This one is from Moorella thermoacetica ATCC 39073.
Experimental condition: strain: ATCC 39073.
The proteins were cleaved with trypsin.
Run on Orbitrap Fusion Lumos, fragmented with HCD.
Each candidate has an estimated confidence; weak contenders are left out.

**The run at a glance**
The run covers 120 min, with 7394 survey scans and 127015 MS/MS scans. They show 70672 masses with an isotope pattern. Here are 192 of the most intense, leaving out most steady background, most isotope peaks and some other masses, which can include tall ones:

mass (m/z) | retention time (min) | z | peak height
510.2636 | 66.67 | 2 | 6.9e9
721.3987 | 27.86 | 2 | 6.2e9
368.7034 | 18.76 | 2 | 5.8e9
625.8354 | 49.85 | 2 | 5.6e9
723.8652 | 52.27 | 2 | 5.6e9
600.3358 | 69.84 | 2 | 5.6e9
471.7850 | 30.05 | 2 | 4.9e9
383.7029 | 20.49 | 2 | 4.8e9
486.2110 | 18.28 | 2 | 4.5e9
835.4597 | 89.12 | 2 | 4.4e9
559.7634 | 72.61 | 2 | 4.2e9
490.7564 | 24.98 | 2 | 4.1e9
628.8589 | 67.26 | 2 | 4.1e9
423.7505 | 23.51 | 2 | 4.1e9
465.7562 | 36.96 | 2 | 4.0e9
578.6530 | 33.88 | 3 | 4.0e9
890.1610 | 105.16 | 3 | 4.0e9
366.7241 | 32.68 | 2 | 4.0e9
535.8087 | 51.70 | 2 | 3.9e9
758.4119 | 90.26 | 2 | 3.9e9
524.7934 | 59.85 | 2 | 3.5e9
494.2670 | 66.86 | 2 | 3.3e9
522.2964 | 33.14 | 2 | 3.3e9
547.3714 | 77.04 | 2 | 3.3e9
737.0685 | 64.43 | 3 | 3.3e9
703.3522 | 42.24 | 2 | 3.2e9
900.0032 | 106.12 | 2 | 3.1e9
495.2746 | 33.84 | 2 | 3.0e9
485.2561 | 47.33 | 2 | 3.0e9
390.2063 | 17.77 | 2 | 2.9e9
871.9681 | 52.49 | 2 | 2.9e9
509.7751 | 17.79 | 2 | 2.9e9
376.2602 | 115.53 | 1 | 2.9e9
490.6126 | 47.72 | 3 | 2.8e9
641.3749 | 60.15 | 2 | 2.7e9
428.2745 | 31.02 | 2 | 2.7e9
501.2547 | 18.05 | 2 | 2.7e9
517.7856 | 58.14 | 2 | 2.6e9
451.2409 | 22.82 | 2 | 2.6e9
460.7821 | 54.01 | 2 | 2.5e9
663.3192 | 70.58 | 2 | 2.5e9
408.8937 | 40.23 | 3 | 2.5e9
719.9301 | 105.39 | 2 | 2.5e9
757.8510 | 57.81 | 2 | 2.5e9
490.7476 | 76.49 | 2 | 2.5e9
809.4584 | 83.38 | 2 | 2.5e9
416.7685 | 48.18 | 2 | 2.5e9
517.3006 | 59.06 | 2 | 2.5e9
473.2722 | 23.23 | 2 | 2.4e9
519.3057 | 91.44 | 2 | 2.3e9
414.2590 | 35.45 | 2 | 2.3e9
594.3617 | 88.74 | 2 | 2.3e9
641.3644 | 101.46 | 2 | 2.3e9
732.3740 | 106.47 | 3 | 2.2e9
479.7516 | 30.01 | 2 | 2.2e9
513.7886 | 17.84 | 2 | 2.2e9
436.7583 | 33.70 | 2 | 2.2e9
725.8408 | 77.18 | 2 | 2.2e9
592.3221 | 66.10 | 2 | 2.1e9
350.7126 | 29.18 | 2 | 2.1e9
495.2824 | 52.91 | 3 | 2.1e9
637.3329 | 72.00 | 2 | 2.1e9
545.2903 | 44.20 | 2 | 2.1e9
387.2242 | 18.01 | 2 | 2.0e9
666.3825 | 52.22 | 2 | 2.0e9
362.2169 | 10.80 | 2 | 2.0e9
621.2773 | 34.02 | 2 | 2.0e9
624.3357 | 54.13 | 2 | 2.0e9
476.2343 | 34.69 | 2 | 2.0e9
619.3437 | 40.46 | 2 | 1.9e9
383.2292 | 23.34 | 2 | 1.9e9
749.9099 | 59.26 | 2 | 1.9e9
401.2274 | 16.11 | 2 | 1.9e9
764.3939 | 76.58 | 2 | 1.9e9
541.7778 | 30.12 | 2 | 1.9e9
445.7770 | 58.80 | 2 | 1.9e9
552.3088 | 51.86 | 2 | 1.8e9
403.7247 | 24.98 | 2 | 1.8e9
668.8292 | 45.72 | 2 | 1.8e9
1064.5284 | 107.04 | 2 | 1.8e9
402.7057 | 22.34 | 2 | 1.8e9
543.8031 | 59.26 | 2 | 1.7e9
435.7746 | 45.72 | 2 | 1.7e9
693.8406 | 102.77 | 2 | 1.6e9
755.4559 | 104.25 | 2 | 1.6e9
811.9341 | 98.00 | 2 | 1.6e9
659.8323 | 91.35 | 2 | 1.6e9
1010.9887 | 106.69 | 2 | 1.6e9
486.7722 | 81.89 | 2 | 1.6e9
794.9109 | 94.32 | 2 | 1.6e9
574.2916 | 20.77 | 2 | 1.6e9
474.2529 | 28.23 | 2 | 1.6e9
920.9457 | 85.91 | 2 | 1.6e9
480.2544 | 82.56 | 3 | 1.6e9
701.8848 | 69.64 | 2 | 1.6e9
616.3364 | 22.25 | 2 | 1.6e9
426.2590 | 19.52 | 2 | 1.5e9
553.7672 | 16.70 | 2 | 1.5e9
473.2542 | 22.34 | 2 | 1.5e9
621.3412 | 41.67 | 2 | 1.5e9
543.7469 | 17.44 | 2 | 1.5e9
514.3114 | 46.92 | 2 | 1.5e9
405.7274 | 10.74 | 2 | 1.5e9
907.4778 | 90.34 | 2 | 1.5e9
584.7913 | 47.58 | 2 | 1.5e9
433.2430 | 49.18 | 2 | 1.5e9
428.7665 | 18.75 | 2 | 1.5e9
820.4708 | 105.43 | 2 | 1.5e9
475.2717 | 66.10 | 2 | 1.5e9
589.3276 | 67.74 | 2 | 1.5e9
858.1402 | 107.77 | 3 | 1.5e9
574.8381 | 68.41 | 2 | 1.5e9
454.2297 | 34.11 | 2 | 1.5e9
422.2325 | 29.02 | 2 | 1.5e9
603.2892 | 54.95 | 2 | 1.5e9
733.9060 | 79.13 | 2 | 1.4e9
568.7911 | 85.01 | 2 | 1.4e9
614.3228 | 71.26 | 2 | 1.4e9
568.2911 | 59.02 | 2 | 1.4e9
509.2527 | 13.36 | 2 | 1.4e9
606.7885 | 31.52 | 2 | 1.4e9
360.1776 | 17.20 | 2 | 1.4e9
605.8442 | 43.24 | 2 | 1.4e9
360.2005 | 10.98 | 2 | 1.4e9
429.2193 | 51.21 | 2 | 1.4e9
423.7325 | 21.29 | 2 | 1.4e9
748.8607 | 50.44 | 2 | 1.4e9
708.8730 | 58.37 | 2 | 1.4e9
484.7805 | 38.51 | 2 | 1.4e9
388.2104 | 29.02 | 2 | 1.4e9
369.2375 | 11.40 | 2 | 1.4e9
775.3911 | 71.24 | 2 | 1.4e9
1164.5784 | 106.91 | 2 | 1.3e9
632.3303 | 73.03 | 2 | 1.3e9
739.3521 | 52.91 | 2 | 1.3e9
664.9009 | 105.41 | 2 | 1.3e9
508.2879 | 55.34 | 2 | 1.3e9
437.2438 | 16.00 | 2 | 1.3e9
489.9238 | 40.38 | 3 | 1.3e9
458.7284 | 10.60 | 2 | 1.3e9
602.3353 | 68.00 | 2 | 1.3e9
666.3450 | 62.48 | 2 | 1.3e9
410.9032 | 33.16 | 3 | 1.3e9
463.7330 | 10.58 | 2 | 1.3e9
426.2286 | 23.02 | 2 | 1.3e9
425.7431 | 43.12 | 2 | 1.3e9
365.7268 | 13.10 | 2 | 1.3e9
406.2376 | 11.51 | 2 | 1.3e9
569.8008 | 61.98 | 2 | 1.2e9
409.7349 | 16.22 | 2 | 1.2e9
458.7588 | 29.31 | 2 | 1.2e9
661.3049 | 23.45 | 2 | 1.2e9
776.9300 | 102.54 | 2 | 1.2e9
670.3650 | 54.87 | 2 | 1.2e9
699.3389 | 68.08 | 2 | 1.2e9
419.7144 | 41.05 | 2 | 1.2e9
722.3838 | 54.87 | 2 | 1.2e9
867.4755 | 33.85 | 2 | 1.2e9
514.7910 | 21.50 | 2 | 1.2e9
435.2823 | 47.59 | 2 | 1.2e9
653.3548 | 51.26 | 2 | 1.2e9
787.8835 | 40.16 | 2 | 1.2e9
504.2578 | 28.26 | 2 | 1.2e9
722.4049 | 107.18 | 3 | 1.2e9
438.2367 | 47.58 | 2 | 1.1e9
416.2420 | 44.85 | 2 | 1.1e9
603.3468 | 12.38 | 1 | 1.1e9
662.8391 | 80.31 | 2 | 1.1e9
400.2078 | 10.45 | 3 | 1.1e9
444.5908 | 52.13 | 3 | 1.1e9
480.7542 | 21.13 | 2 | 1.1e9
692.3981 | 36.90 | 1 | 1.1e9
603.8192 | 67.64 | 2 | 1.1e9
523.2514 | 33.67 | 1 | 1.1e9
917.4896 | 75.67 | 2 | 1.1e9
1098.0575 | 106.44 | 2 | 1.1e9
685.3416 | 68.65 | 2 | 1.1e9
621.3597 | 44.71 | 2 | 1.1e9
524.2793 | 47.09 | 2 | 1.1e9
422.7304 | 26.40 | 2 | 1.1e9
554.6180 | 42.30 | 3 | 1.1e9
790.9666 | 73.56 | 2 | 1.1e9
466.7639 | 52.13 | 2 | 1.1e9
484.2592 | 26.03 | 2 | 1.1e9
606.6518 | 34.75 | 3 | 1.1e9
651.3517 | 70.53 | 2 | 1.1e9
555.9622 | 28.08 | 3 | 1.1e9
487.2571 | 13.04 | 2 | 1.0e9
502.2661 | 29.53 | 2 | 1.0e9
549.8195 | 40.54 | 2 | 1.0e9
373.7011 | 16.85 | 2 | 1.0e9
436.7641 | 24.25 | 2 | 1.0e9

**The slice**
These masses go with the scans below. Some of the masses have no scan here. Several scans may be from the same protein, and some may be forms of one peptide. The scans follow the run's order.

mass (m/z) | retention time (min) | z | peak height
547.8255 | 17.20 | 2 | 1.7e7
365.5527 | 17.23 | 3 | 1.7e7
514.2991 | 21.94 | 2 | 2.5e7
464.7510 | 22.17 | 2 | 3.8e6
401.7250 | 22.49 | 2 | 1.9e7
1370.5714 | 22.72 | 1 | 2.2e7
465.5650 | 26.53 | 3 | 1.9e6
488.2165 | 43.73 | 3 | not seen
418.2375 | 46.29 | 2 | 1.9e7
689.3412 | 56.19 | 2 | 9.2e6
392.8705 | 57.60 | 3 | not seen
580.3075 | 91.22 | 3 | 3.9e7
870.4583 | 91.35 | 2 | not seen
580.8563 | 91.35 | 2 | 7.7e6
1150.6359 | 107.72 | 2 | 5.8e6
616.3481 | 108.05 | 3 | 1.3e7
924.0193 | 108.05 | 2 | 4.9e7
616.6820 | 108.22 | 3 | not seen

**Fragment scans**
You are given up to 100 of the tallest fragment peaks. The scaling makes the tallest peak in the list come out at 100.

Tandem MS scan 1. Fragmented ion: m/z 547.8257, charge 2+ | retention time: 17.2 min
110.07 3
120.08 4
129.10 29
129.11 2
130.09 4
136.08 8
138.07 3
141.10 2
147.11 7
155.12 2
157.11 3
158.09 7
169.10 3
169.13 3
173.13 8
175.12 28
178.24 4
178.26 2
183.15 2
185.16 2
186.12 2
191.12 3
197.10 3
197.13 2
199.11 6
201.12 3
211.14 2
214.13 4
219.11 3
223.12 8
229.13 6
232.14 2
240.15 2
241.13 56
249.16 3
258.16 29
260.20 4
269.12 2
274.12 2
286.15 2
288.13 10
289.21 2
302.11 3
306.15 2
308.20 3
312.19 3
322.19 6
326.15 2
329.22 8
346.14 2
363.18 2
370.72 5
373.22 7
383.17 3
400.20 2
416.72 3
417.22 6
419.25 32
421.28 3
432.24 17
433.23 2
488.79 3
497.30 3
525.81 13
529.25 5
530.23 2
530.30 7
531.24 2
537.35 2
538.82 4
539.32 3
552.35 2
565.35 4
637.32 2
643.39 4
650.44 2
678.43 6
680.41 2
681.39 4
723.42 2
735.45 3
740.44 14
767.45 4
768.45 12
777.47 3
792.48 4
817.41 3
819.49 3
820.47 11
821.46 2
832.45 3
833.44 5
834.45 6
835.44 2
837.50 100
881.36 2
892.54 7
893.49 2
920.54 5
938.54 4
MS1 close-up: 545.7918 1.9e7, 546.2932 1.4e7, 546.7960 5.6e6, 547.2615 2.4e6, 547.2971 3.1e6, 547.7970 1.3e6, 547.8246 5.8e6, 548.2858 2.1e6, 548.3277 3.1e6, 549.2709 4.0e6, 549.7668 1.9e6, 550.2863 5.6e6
Best match: TRPPLIGGQR (0.99)
Protein: UPF0340 protein Moth_2391 (Moth_2391, Q2RFW6)
Matched peaks:
129.11: immonium R
157.11: y1-H2O
158.09: y1-NH3
175.12: y1
183.15: int(PL-CO)
211.14: int(PL)
240.15: b2-H2O
241.13: b2-NH3
258.16: b2
286.15: y2-NH3
308.20: int(PPL)
370.72: y7²⁺
400.20: y4-NH3
417.22: y4
419.25: y8²⁺
421.28: int(PPLI)
488.79: y9-NH3²⁺
497.30: y9²⁺
530.30: y5
537.35: a5
538.82: p-H2O²⁺
539.32: p-NH3²⁺
565.35: b5
643.39: y6
650.44: a6
678.43: b6
723.42: y7-NH3
735.45: b7
740.44: y7
792.48: b8
820.47: y8-NH3
837.50: y8
892.54: a9
920.54: b9

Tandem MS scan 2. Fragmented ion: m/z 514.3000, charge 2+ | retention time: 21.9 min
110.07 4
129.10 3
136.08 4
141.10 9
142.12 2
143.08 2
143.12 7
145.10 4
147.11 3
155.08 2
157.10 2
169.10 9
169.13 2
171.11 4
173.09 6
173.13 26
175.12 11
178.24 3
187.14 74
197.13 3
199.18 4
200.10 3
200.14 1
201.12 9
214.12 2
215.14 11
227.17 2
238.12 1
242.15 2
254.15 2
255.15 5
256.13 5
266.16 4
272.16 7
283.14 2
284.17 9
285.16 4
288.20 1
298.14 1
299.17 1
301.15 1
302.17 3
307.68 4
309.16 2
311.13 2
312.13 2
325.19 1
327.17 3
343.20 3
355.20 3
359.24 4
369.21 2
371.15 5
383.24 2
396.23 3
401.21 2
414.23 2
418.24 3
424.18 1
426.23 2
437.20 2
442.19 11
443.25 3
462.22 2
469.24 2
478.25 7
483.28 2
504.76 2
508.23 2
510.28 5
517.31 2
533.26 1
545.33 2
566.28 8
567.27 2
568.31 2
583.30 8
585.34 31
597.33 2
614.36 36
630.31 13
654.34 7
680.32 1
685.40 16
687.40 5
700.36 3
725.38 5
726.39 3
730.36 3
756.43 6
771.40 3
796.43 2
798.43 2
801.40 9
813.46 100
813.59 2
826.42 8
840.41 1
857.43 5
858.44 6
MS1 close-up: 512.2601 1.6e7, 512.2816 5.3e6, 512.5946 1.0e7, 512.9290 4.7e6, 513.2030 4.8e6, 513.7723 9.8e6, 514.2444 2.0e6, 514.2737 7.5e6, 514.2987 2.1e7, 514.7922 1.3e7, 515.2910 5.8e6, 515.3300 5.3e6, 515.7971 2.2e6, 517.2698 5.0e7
Best match: TIGAAPVTAAR (0.99)
Protein: UPF0340 protein Moth_2391 (Moth_2391, Q2RFW6)
Matched peaks:
141.10: int(AP-CO)
143.08: int(AA)
143.12: int(IG-CO)
145.10: int(TA-CO)
155.08: int(TA-H2O)
169.10: int(AP)
171.11: int(IG)
173.09: int(TA)
173.13: int(VT-CO)
175.12: y1
187.14: a2
197.13: b2-H2O
200.10: int(GAA)
201.12: int(VT)
215.14: b2
242.15: int(IGA)
254.15: b3-H2O
272.16: b3
299.17: y6-NH3²⁺
307.68: y6²⁺
325.19: b4-H2O
343.20: b4
369.21: int(APVT)
396.23: b5-H2O
418.24: y4
517.31: y5
597.33: y6-NH3
614.36: y6
685.40: y7
756.43: y8
796.43: y9-NH3
813.46: y9

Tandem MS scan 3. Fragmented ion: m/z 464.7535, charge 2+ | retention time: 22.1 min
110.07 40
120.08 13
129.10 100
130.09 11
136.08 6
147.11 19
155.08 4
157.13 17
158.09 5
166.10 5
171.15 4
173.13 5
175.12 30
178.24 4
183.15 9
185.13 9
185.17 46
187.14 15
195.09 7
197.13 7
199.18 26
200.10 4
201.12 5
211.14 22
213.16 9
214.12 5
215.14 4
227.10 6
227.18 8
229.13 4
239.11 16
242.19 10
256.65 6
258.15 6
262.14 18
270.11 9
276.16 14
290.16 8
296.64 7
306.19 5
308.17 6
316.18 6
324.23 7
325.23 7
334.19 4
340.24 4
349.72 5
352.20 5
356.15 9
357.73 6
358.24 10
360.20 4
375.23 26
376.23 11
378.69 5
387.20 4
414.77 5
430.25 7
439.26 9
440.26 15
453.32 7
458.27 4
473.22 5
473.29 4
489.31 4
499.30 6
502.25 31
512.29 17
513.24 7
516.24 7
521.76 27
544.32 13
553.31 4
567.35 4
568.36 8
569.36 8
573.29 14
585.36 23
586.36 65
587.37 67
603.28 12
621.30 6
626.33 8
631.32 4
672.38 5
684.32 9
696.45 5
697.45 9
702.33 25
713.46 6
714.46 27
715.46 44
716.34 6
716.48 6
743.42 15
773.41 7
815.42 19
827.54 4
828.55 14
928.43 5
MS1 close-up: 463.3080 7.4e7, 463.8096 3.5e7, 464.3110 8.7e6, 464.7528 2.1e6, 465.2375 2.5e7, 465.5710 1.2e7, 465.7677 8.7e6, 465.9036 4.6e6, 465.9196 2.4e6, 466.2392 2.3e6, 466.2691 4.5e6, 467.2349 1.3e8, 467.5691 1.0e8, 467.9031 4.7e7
Best match: ILEAPEEK (0.85); alternatively anything else (0.15)
Protein: Ribosomal RNA large subunit methyltransferase H (rlmH, Q2RFU1)
Matched peaks:
129.10: y1-H2O
130.09: y1-NH3
147.11: y1
199.18: a2
227.18: b2
258.15: y2-H2O
502.25: y4
573.29: y5
684.32: y6-H2O
702.33: y6
815.42: y7
Another precursor seems to contribute: HTIPGDFNHVTR [z=3] - y1 175.12, b2 239.11, y2 276.16, b3 352.20, y4 512.29, b6 621.30, y5 626.33, y6 773.41

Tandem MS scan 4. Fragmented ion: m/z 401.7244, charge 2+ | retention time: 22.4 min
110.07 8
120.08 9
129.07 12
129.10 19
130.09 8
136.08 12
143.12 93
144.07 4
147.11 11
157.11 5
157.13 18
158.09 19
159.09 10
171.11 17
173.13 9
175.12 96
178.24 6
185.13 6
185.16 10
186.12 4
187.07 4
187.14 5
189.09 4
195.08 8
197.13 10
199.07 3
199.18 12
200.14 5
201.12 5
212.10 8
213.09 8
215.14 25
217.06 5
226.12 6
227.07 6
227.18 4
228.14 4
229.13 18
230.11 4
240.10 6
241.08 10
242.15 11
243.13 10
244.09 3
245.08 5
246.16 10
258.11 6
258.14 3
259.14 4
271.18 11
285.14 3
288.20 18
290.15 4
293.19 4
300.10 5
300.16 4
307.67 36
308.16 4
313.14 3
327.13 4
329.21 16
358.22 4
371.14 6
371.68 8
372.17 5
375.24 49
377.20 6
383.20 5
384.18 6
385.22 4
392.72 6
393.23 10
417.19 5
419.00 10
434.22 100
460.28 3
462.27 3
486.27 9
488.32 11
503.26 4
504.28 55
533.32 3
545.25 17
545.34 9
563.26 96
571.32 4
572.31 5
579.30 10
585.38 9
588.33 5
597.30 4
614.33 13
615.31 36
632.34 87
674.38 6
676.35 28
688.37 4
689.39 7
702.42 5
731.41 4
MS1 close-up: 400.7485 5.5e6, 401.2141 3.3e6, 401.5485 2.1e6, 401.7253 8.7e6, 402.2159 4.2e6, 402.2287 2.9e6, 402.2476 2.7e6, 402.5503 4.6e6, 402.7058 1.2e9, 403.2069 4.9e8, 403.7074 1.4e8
Best match: QEGISIR (0.99)
Protein: Uncharacterized protein (Moth_1190, Q2RJ85)
Matched peaks:
157.11: y1-H2O
158.09: y1-NH3
175.12: y1
230.11: a2
240.10: b2-H2O
241.08: b2-NH3
258.11: b2
271.18: y2-NH3
288.20: y2
375.24: y3
392.72: p-H2O²⁺
488.32: y4
545.34: y5
674.38: y6

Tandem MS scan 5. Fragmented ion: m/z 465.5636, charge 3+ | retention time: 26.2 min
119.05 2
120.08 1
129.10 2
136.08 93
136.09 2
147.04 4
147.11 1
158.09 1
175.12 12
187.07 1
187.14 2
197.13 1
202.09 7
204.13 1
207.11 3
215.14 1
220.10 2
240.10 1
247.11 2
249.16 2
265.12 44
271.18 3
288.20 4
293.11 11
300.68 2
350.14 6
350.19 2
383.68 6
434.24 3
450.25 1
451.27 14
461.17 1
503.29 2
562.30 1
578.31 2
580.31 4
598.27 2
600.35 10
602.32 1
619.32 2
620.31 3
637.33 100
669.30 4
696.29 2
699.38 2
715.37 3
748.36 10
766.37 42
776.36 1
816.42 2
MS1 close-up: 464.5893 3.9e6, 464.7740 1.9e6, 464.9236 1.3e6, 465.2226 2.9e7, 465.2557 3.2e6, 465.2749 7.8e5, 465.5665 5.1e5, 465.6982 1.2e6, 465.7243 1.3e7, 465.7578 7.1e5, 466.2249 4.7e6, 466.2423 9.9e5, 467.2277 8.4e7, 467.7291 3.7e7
Best match: unassigned

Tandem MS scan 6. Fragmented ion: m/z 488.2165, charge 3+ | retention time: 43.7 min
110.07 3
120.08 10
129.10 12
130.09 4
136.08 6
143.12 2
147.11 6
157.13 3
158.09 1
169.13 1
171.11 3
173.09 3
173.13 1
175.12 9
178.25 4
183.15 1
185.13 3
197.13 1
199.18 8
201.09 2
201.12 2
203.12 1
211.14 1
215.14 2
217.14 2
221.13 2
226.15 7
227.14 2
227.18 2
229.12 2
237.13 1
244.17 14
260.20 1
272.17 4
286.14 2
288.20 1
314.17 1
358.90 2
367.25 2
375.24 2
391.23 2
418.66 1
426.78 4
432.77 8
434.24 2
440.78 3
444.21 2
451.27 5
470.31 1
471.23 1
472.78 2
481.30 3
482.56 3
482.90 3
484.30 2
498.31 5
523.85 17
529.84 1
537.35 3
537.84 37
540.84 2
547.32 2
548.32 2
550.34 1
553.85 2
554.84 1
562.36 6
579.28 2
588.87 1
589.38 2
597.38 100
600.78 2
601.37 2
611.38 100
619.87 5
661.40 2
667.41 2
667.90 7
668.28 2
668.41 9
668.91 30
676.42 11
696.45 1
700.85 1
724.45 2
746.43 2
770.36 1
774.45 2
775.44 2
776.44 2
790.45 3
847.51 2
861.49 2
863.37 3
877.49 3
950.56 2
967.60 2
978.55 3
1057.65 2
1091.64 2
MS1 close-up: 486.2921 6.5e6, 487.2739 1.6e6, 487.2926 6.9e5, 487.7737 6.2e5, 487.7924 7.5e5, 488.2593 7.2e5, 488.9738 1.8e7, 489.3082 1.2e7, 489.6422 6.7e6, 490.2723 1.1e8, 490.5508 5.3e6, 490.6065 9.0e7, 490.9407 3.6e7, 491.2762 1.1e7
Best match: unidentified

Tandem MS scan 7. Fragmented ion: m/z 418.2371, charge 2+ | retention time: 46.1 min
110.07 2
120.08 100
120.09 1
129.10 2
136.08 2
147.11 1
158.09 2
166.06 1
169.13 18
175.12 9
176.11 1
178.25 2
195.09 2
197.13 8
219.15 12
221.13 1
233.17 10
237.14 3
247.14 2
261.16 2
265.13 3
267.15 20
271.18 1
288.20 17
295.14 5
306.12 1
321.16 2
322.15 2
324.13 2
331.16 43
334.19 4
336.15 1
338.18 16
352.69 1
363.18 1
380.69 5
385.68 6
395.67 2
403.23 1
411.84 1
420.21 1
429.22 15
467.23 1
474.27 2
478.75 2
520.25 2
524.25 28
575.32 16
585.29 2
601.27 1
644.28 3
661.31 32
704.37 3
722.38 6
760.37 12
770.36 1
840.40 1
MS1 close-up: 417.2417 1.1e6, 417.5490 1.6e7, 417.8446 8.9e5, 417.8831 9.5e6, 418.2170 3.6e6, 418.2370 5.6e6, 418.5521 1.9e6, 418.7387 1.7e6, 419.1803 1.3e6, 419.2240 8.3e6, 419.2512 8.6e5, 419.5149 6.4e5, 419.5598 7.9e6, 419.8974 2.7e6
Best match: LFTADLR (0.99)
Protein: NarG-like domain-containing protein (Moth_1634, Q2RI03)
Matched peaks:
120.08: immonium F
158.09: y1-NH3
175.12: y1
233.17: a2
261.16: b2
271.18: y2-NH3
288.20: y2
352.69: y6-H2O²⁺
403.23: y3
474.27: y4
575.32: y5
704.37: y6-H2O
722.38: y6
Another precursor seems to contribute: FFVPVHGEYR [z=3] - b2 295.14, y2 338.18, y3 467.23, y4 524.25, y5 661.31, y6 760.37

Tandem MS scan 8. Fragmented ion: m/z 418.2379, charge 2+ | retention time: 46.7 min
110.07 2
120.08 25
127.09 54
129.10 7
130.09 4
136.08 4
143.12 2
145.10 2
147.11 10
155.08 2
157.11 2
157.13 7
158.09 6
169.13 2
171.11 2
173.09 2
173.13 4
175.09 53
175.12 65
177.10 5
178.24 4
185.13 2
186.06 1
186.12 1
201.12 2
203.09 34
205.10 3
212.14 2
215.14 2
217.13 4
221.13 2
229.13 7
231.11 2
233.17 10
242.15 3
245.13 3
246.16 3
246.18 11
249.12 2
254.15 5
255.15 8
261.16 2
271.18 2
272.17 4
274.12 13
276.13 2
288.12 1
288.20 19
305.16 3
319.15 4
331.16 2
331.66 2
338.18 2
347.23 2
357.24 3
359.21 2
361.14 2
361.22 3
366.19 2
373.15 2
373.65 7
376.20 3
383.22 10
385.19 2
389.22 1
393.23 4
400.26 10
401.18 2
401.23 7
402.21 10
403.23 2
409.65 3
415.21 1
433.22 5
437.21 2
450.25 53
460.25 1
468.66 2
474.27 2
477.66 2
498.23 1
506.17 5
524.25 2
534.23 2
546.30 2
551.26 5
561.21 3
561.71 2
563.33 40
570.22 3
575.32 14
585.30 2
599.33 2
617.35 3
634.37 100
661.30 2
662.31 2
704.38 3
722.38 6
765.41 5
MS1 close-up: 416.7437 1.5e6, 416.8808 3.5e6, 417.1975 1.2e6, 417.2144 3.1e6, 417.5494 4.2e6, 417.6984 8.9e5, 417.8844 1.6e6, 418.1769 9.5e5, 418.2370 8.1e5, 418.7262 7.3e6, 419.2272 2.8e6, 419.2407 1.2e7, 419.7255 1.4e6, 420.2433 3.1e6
The same precursor as scan 7. Recurring here: scan 7's b2, y1, y2, y3, y4, y5 and y6.
Best match: LFTADLR (0.99)
Protein: NarG-like domain-containing protein (Moth_1634, Q2RI03)
Matched peaks:
120.08: immonium F
157.11: y1-H2O
158.09: y1-NH3
175.12: y1
233.17: a2
261.16: b2
271.18: y2-NH3
288.12: int(TAD)
288.20: y2
403.23: y3
474.27: y4
575.32: y5
704.38: y6-H2O
722.38: y6
Another precursor seems to contribute: AMALGFAR [z=2] - b2 203.09, y2 246.16, b3 274.12, y3 393.23, y4 450.25, y5 563.33, y6 634.37, y7 765.41

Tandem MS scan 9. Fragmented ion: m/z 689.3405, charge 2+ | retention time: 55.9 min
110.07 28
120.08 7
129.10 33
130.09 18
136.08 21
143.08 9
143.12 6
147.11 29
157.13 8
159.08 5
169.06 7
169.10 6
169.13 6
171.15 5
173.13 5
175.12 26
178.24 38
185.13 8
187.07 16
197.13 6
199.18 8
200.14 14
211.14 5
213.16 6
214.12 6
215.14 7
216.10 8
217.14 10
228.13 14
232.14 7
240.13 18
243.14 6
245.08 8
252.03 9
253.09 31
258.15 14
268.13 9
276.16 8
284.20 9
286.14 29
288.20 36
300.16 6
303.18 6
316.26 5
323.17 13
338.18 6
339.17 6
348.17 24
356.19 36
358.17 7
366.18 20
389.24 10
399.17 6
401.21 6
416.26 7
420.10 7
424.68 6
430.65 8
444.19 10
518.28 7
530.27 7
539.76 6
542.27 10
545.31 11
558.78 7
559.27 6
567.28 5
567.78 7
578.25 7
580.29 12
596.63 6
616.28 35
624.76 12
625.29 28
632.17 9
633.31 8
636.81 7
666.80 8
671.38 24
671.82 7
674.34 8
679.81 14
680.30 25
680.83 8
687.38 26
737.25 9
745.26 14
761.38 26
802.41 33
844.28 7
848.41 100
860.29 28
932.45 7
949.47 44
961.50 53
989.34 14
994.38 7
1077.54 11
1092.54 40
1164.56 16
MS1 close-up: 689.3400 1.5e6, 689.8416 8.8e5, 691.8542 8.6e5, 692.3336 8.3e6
Best match: EGVMLSSEELAGR (0.99)
Protein: Ribosomal RNA large subunit methyltransferase H (rlmH, Q2RFU1)
Matched peaks:
159.08: a2
169.06: b2-H2O
175.12: y1
187.07: b2
232.14: y2
258.15: a3
268.13: b3-H2O
286.14: b3
303.18: y3
399.17: b4-H2O
416.26: y4
530.27: b5
545.31: y5
674.34: y6
680.83: p-NH3²⁺
761.38: y7
848.41: y8
961.50: y9
1092.54: y10
Another precursor seems to contribute: AAASQFDGGGLDIR [z=2] - b2 143.08, b3 214.12, y2 288.20, y7 687.38, y8 802.41, y10 1077.54, y11 1164.56

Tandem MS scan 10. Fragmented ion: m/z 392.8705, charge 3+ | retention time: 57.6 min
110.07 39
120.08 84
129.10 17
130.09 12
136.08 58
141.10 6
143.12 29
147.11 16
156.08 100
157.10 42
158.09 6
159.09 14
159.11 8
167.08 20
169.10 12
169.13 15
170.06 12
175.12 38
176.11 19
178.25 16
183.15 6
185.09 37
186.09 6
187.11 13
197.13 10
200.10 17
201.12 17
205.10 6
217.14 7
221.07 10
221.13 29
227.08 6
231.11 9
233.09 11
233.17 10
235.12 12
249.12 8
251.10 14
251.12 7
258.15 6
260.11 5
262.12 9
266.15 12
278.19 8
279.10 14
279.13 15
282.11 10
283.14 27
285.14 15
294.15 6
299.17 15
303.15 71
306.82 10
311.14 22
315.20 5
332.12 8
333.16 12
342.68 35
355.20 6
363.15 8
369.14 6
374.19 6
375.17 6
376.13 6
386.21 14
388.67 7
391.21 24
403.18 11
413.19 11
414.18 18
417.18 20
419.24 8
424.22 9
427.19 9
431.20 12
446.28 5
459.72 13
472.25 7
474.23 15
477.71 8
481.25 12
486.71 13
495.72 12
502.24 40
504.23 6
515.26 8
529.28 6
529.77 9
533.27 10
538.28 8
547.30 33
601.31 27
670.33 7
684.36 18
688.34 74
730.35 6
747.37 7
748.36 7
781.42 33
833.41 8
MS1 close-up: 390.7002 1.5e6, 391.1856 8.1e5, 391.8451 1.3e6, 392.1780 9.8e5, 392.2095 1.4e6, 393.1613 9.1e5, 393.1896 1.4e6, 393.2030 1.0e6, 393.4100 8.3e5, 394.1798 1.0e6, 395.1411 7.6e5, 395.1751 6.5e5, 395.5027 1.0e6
Best match: FTFPHQLMR (0.99)
Protein: Ribosomal RNA large subunit methyltransferase H (rlmH, Q2RFU1)
Matched peaks:
110.07: immonium H
120.08: immonium F
158.09: y1-NH3
175.12: y1
221.13: a2
231.11: b2-H2O
249.12: b2
342.68: y5²⁺
391.21: y6²⁺
419.24: y3
515.26: y8²⁺
547.30: y4
684.36: y5
781.42: y6

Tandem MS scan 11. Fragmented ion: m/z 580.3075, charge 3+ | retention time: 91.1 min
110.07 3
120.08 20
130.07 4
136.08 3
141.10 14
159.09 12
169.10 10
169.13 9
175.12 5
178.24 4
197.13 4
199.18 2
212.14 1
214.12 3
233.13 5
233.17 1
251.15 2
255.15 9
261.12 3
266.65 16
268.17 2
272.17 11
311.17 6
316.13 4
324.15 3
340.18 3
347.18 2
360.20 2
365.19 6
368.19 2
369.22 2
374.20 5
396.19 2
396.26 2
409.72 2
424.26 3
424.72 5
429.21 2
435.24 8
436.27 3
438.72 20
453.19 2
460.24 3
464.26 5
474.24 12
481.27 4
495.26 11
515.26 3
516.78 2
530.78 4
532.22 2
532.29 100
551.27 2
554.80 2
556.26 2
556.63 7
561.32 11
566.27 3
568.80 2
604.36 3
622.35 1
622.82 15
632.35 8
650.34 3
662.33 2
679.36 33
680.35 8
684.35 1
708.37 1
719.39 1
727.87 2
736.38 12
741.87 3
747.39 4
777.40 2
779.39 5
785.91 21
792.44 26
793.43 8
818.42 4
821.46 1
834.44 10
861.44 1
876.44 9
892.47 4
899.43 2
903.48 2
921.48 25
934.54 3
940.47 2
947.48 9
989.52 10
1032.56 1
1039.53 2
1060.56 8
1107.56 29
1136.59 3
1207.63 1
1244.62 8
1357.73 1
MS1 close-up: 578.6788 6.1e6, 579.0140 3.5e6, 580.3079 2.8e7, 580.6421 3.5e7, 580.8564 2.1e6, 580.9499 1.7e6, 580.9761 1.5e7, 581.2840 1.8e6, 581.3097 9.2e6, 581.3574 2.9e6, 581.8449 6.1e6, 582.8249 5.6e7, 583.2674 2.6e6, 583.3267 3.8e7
Best match: APVNLHWELFPYPR (0.99)
Protein: NarG-like domain-containing protein (Moth_1634, Q2RI03)
Matched peaks:
110.07: immonium H
120.08: immonium F
136.08: immonium Y
141.10: a2
159.09: immonium W
169.10: b2
169.13: int(PV-CO)
175.12: y1
197.13: int(PV)
214.12: int(VN)
233.13: int(PY-CO)
251.15: int(LH)
255.15: y2-NH3
261.12: int(PY)
266.65: y4²⁺
268.17: b3
272.17: y2
311.17: int(PVN)
316.13: int(WE)
324.15: int(HW)
340.18: y5²⁺
365.19: int(NLH)
409.72: b7²⁺
424.26: int(PVNL)
429.21: int(WEL)
435.24: y3
453.19: int(HWE)
464.26: int(VNLH)
474.24: b8²⁺
515.26: y4-NH3
530.78: b9²⁺
532.29: y4
551.27: int(NLHW)
556.63: y13³⁺
561.32: int(PVNLH)
566.27: int(LHWE)
604.36: a6
622.82: y9²⁺
632.35: b6
662.33: y5-NH3
679.36: y5
727.87: y11-NH3²⁺
736.38: y11²⁺
747.39: int(PVNLHW)
777.40: y12-NH3²⁺
785.91: y12²⁺
792.44: y6
818.42: b7
834.44: y13²⁺
903.48: y7-H2O
921.48: y7
947.48: b8
1032.56: a9
1060.56: b9
1107.56: y8
1207.63: b10
1244.62: y9

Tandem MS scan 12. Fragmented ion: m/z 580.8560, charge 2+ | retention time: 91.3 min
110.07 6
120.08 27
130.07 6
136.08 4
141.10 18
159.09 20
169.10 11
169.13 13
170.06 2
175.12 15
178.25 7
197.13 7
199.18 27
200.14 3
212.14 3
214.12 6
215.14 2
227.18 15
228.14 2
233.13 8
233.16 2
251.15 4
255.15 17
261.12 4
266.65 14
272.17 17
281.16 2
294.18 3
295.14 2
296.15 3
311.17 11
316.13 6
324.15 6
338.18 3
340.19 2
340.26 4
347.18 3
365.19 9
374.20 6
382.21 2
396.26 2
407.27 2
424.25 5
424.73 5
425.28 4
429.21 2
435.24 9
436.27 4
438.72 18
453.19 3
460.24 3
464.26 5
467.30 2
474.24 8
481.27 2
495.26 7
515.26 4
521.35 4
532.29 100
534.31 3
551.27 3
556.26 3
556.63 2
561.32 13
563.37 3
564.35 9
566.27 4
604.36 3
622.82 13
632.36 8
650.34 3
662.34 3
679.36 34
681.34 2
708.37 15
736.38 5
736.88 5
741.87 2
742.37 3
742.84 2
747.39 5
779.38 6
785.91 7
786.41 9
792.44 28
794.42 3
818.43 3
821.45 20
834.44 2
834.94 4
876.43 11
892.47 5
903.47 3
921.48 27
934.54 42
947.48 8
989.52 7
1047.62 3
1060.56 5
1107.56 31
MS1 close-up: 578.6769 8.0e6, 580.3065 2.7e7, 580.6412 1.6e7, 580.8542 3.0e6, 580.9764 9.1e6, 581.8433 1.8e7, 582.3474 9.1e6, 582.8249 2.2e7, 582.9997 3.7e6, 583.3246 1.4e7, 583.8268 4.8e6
Best match: LILLEQLYR (0.99)
Protein: Ribosomal RNA large subunit methyltransferase H (rlmH, Q2RFU1)
Matched peaks:
136.08: immonium Y
175.12: y1
199.18: a2
227.18: b2
338.18: y2
340.26: b3
561.32: y4-H2O
708.37: y5
821.45: y6
934.54: y7
1047.62: y8
Another precursor seems to contribute: APVNLHWELFPYPR [z=3] - b2 169.10, y2 272.17, b4 382.21, y3 435.24, y4 532.29, b6 632.36, y5 679.36, y6 792.44, y7 921.48, b8 947.48, b9 1060.56, y8 1107.56

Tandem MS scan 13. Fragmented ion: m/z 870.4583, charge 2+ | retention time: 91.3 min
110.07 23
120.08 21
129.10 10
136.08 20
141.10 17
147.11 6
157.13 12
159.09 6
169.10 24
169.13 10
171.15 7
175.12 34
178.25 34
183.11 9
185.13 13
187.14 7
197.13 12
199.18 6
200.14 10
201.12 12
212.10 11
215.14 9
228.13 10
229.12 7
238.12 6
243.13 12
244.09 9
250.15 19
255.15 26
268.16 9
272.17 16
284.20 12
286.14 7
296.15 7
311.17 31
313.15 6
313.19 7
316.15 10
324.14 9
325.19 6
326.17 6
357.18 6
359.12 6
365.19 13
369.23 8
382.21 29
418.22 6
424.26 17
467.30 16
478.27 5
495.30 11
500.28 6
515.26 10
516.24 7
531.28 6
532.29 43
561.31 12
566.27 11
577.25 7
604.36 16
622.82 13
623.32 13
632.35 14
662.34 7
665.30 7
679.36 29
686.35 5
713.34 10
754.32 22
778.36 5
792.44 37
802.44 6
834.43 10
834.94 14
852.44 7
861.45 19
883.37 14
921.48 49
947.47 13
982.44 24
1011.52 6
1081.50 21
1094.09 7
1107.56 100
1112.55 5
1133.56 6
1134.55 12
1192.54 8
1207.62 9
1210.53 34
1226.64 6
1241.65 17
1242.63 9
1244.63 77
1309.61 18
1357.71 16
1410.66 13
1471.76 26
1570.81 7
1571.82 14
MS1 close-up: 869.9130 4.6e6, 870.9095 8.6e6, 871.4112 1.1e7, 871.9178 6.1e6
Best match: APVNLHWELFPYPR with an M+1 precursor (0.99)
Protein: NarG-like domain-containing protein (Moth_1634, Q2RI03)
Matched peaks:
110.07: immonium H
120.08: immonium F
136.08: immonium Y
141.10: a2
159.09: immonium W
169.10: b2
169.13: int(PV-CO)
175.12: y1
197.13: int(PV)
200.14: int(NL-CO)
215.14: int(EL-CO)
228.13: int(NL)
243.13: int(EL)
250.15: b3-H2O
255.15: y2-NH3
268.16: b3
272.17: y2
296.15: int(HW-CO)
311.17: int(PVN)
324.14: int(HW)
382.21: b4
424.26: int(PVNL)
467.30: a5
478.27: b5-NH3
495.30: b5
515.26: y4-NH3
532.29: y4
561.31: int(PVNLH)
566.27: int(LHWE)
604.36: a6
622.82: y9²⁺
623.32: y9²⁺ M+1
632.35: b6
662.34: y5-NH3
679.36: y5
792.44: y6
834.43: y13²⁺
861.45: p-NH3²⁺
921.48: y7
947.47: b8
1107.56: y8
1207.62: b10
1244.63: y9
1357.71: y10
1471.76: y11
1570.81: y12
1571.82: y12 M+1

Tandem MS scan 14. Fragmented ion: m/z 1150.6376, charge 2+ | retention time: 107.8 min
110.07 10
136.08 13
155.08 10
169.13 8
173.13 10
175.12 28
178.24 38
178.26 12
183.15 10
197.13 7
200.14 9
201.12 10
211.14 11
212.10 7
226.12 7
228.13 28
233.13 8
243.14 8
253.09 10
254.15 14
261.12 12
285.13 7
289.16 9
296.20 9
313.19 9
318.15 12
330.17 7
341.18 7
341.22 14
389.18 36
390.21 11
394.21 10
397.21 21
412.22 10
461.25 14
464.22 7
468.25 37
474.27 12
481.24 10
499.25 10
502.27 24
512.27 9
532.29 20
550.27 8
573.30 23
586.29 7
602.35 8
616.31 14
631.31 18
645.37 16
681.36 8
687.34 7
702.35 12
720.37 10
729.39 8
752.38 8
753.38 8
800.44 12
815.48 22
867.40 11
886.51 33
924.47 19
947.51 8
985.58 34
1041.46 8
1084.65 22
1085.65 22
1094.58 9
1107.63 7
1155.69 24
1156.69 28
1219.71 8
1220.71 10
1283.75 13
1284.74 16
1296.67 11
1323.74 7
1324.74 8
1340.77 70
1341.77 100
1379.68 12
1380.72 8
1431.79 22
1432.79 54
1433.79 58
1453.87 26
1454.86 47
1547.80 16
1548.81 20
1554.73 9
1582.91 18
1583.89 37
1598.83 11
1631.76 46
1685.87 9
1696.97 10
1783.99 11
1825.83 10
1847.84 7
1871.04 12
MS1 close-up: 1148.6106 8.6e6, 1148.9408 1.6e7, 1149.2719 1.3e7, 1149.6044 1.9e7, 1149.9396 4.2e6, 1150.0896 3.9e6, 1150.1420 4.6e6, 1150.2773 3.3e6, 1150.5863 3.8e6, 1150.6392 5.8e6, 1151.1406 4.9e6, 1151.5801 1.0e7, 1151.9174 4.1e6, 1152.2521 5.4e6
Best match: SIGTASSLEIGQAVVAGLLAATNR with an M+1 precursor (0.80); alternatively SIGTASSLEIGQ[+0.9840]AVVAGLLAATNR (0.15)
Either deamidation, or the instrument picked a heavier isotope.
Protein: UPF0340 protein Moth_2391 (Moth_2391, Q2RFW6)
Matched peaks for the first candidate:
173.13: a2
175.12: y1
201.12: b2
228.13: int(VAG)
289.16: y2
330.17: int(SLE)
341.18: b4-H2O
341.22: int(AVVA)
390.21: y3
412.22: b5-H2O
461.25: y4
499.25: b6-H2O
532.29: y5
586.29: b7-H2O
645.37: y6
815.48: y8
886.51: y9
985.58: y10
1084.65: y11
1085.65: y11 M+1
1155.69: y12
1156.69: y12 M+1
1283.75: y13
1296.67: b14-H2O
1323.74: y14-NH3
1324.74: y14-NH3 M+1
1340.77: y14
1341.77: y14 M+1
1453.87: y15
1454.86: y15 M+1
1582.91: y16

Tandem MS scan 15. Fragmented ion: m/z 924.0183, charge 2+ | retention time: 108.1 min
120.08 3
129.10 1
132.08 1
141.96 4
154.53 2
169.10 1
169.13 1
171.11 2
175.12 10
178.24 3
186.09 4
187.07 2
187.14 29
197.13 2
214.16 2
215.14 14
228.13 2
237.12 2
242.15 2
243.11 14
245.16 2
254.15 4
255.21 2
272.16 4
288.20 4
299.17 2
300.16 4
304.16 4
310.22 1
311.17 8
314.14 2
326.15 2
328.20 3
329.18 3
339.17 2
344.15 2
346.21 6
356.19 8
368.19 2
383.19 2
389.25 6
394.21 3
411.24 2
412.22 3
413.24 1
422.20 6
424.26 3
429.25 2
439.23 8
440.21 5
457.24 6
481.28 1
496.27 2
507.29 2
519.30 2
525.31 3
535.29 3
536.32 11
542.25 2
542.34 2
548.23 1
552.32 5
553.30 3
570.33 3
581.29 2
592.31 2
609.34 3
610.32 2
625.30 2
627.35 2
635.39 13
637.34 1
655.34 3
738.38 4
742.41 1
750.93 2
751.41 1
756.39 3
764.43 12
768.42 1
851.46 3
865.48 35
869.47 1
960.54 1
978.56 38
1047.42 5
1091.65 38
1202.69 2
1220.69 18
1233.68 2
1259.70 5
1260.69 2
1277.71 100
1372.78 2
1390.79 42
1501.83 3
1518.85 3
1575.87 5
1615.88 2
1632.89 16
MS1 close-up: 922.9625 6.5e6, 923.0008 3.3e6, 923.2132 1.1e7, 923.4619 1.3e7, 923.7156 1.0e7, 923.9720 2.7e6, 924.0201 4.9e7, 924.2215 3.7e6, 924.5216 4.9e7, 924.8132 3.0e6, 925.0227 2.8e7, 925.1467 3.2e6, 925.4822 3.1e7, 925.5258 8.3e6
Best match: TLGGQLGELLTEVFTLR (0.99)
Protein: NarG-like domain-containing protein (Moth_1634, Q2RI03)
Matched peaks:
120.08: immonium F
171.11: int(LG)
175.12: y1
186.09: int(GQ)
187.07: int(GE)
187.14: a2
197.13: b2-H2O
214.16: int(QL-CO)
215.14: b2
228.13: int(LGG)
242.15: int(QL)
243.11: int(GGQ)
254.15: b3-H2O
272.16: b3
288.20: y2
299.17: int(GQL)
300.16: int(LGE)
311.17: b4-H2O
329.18: b4
356.19: int(LGGQ)
389.25: y3
413.24: int(LGEL)
429.25: a5
439.23: b5-H2O
440.21: b5-NH3
457.24: b5
481.28: y8-NH3²⁺
519.30: y4-NH3
536.32: y4
552.32: b6-H2O
570.33: b6
610.32: b7-NH3
627.35: b7
635.39: y5
738.38: b8-H2O
750.93: y13-H2O²⁺
751.41: y13-NH3²⁺
756.39: b8
764.43: y6
851.46: b9-H2O
865.48: y7
869.47: b9
978.56: y8
1091.65: y9
1202.69: y10-H2O
1220.69: y10
1259.70: y11-H2O
1260.69: y11-NH3
1277.71: y11
1372.78: y12-H2O
1390.79: y12
1501.83: y13-NH3
1518.85: y13
1575.87: y14
1615.88: y15-NH3
1632.89: y15

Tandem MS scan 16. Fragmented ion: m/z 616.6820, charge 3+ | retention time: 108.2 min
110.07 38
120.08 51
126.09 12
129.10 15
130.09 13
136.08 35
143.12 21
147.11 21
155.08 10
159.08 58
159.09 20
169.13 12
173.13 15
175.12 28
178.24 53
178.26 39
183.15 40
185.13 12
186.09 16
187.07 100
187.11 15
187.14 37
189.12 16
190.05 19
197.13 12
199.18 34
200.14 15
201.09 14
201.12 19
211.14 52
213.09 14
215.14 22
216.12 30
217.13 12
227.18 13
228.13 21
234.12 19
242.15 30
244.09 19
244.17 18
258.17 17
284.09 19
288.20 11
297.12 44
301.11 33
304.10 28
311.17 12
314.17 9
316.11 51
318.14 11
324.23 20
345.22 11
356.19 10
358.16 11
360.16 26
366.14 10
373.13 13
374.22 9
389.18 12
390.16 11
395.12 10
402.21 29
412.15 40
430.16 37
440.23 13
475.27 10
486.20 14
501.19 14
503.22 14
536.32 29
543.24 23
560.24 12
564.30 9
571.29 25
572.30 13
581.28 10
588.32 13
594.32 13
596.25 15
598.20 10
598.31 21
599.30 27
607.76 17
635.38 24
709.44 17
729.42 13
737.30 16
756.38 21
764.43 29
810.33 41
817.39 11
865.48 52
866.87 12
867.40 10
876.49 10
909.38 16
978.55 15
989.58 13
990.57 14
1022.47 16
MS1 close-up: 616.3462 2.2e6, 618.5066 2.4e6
Best match: TLGGQLGELLTEVFTLR with an M+1 precursor (0.98)
Protein: NarG-like domain-containing protein (Moth_1634, Q2RI03)
Matched peaks:
120.08: immonium F
175.12: y1
187.14: a2
197.13: b2-H2O
215.14: b2
244.17: a3
288.20: y2
311.17: b4-H2O
536.32: y4
635.38: y5
756.38: b8
764.43: y6
865.48: y7
978.55: y8

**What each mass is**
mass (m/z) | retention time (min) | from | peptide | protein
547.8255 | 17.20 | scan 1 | TRPPLIGGQR | UPF0340 protein Moth_2391 (Q2RFW6)
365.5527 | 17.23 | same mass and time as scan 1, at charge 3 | TRPPLIGGQR | UPF0340 protein Moth_2391 (Q2RFW6)
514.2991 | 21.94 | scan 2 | TIGAAPVTAAR | UPF0340 protein Moth_2391 (Q2RFW6)
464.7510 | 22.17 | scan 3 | ILEAPEEK | rlmH
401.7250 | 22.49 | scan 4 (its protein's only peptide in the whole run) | QEGISIR | Uncharacterized protein (Q2RJ85) (rests on one peptide)
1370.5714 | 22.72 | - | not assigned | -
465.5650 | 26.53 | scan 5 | not assigned | -
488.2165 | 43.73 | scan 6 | not assigned | -
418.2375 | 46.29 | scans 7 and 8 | LFTADLR | NarG-like domain-containing protein (Q2RI03)
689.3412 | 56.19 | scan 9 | EGVMLSSEELAGR | rlmH
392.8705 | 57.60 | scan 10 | FTFPHQLMR | rlmH
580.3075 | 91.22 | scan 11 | APVNLHWELFPYPR | NarG-like domain-containing protein (Q2RI03)
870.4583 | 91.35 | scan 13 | APVNLHWELFPYPR with an M+1 precursor | NarG-like domain-containing protein (Q2RI03)
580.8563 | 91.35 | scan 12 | LILLEQLYR | rlmH
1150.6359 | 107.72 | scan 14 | SIGTASSLEIGQAVVAGLLAATNR with an M+1 precursor (uncertain) | UPF0340 protein Moth_2391 (Q2RFW6)
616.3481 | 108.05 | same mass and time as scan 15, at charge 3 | TLGGQLGELLTEVFTLR | NarG-like domain-containing protein (Q2RI03)
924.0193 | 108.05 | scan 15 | TLGGQLGELLTEVFTLR | NarG-like domain-containing protein (Q2RI03)
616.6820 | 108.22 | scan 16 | TLGGQLGELLTEVFTLR with an M+1 precursor | NarG-like domain-containing protein (Q2RI03)

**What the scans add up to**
- Scans 1, 2 and 14: 3 peptides of UPF0340 protein Moth_2391 (Moth_2391, Q2RFW6). These scans cover residues 43-66 and 159-179 of its 183 residues.
- Scans 3, 9, 10 and 12: 4 peptides of Ribosomal RNA large subunit methyltransferase H (rlmH, Q2RFU1). These scans cover residues 36-43, 80-92 and 131-148 of its 160 residues.
- Scans 7, 8, 11, 13, 15 and 16: 3 peptides of NarG-like domain-containing protein (Moth_1634, Q2RI03). These scans cover residues 34-64 and 124-130 of its 220 residues.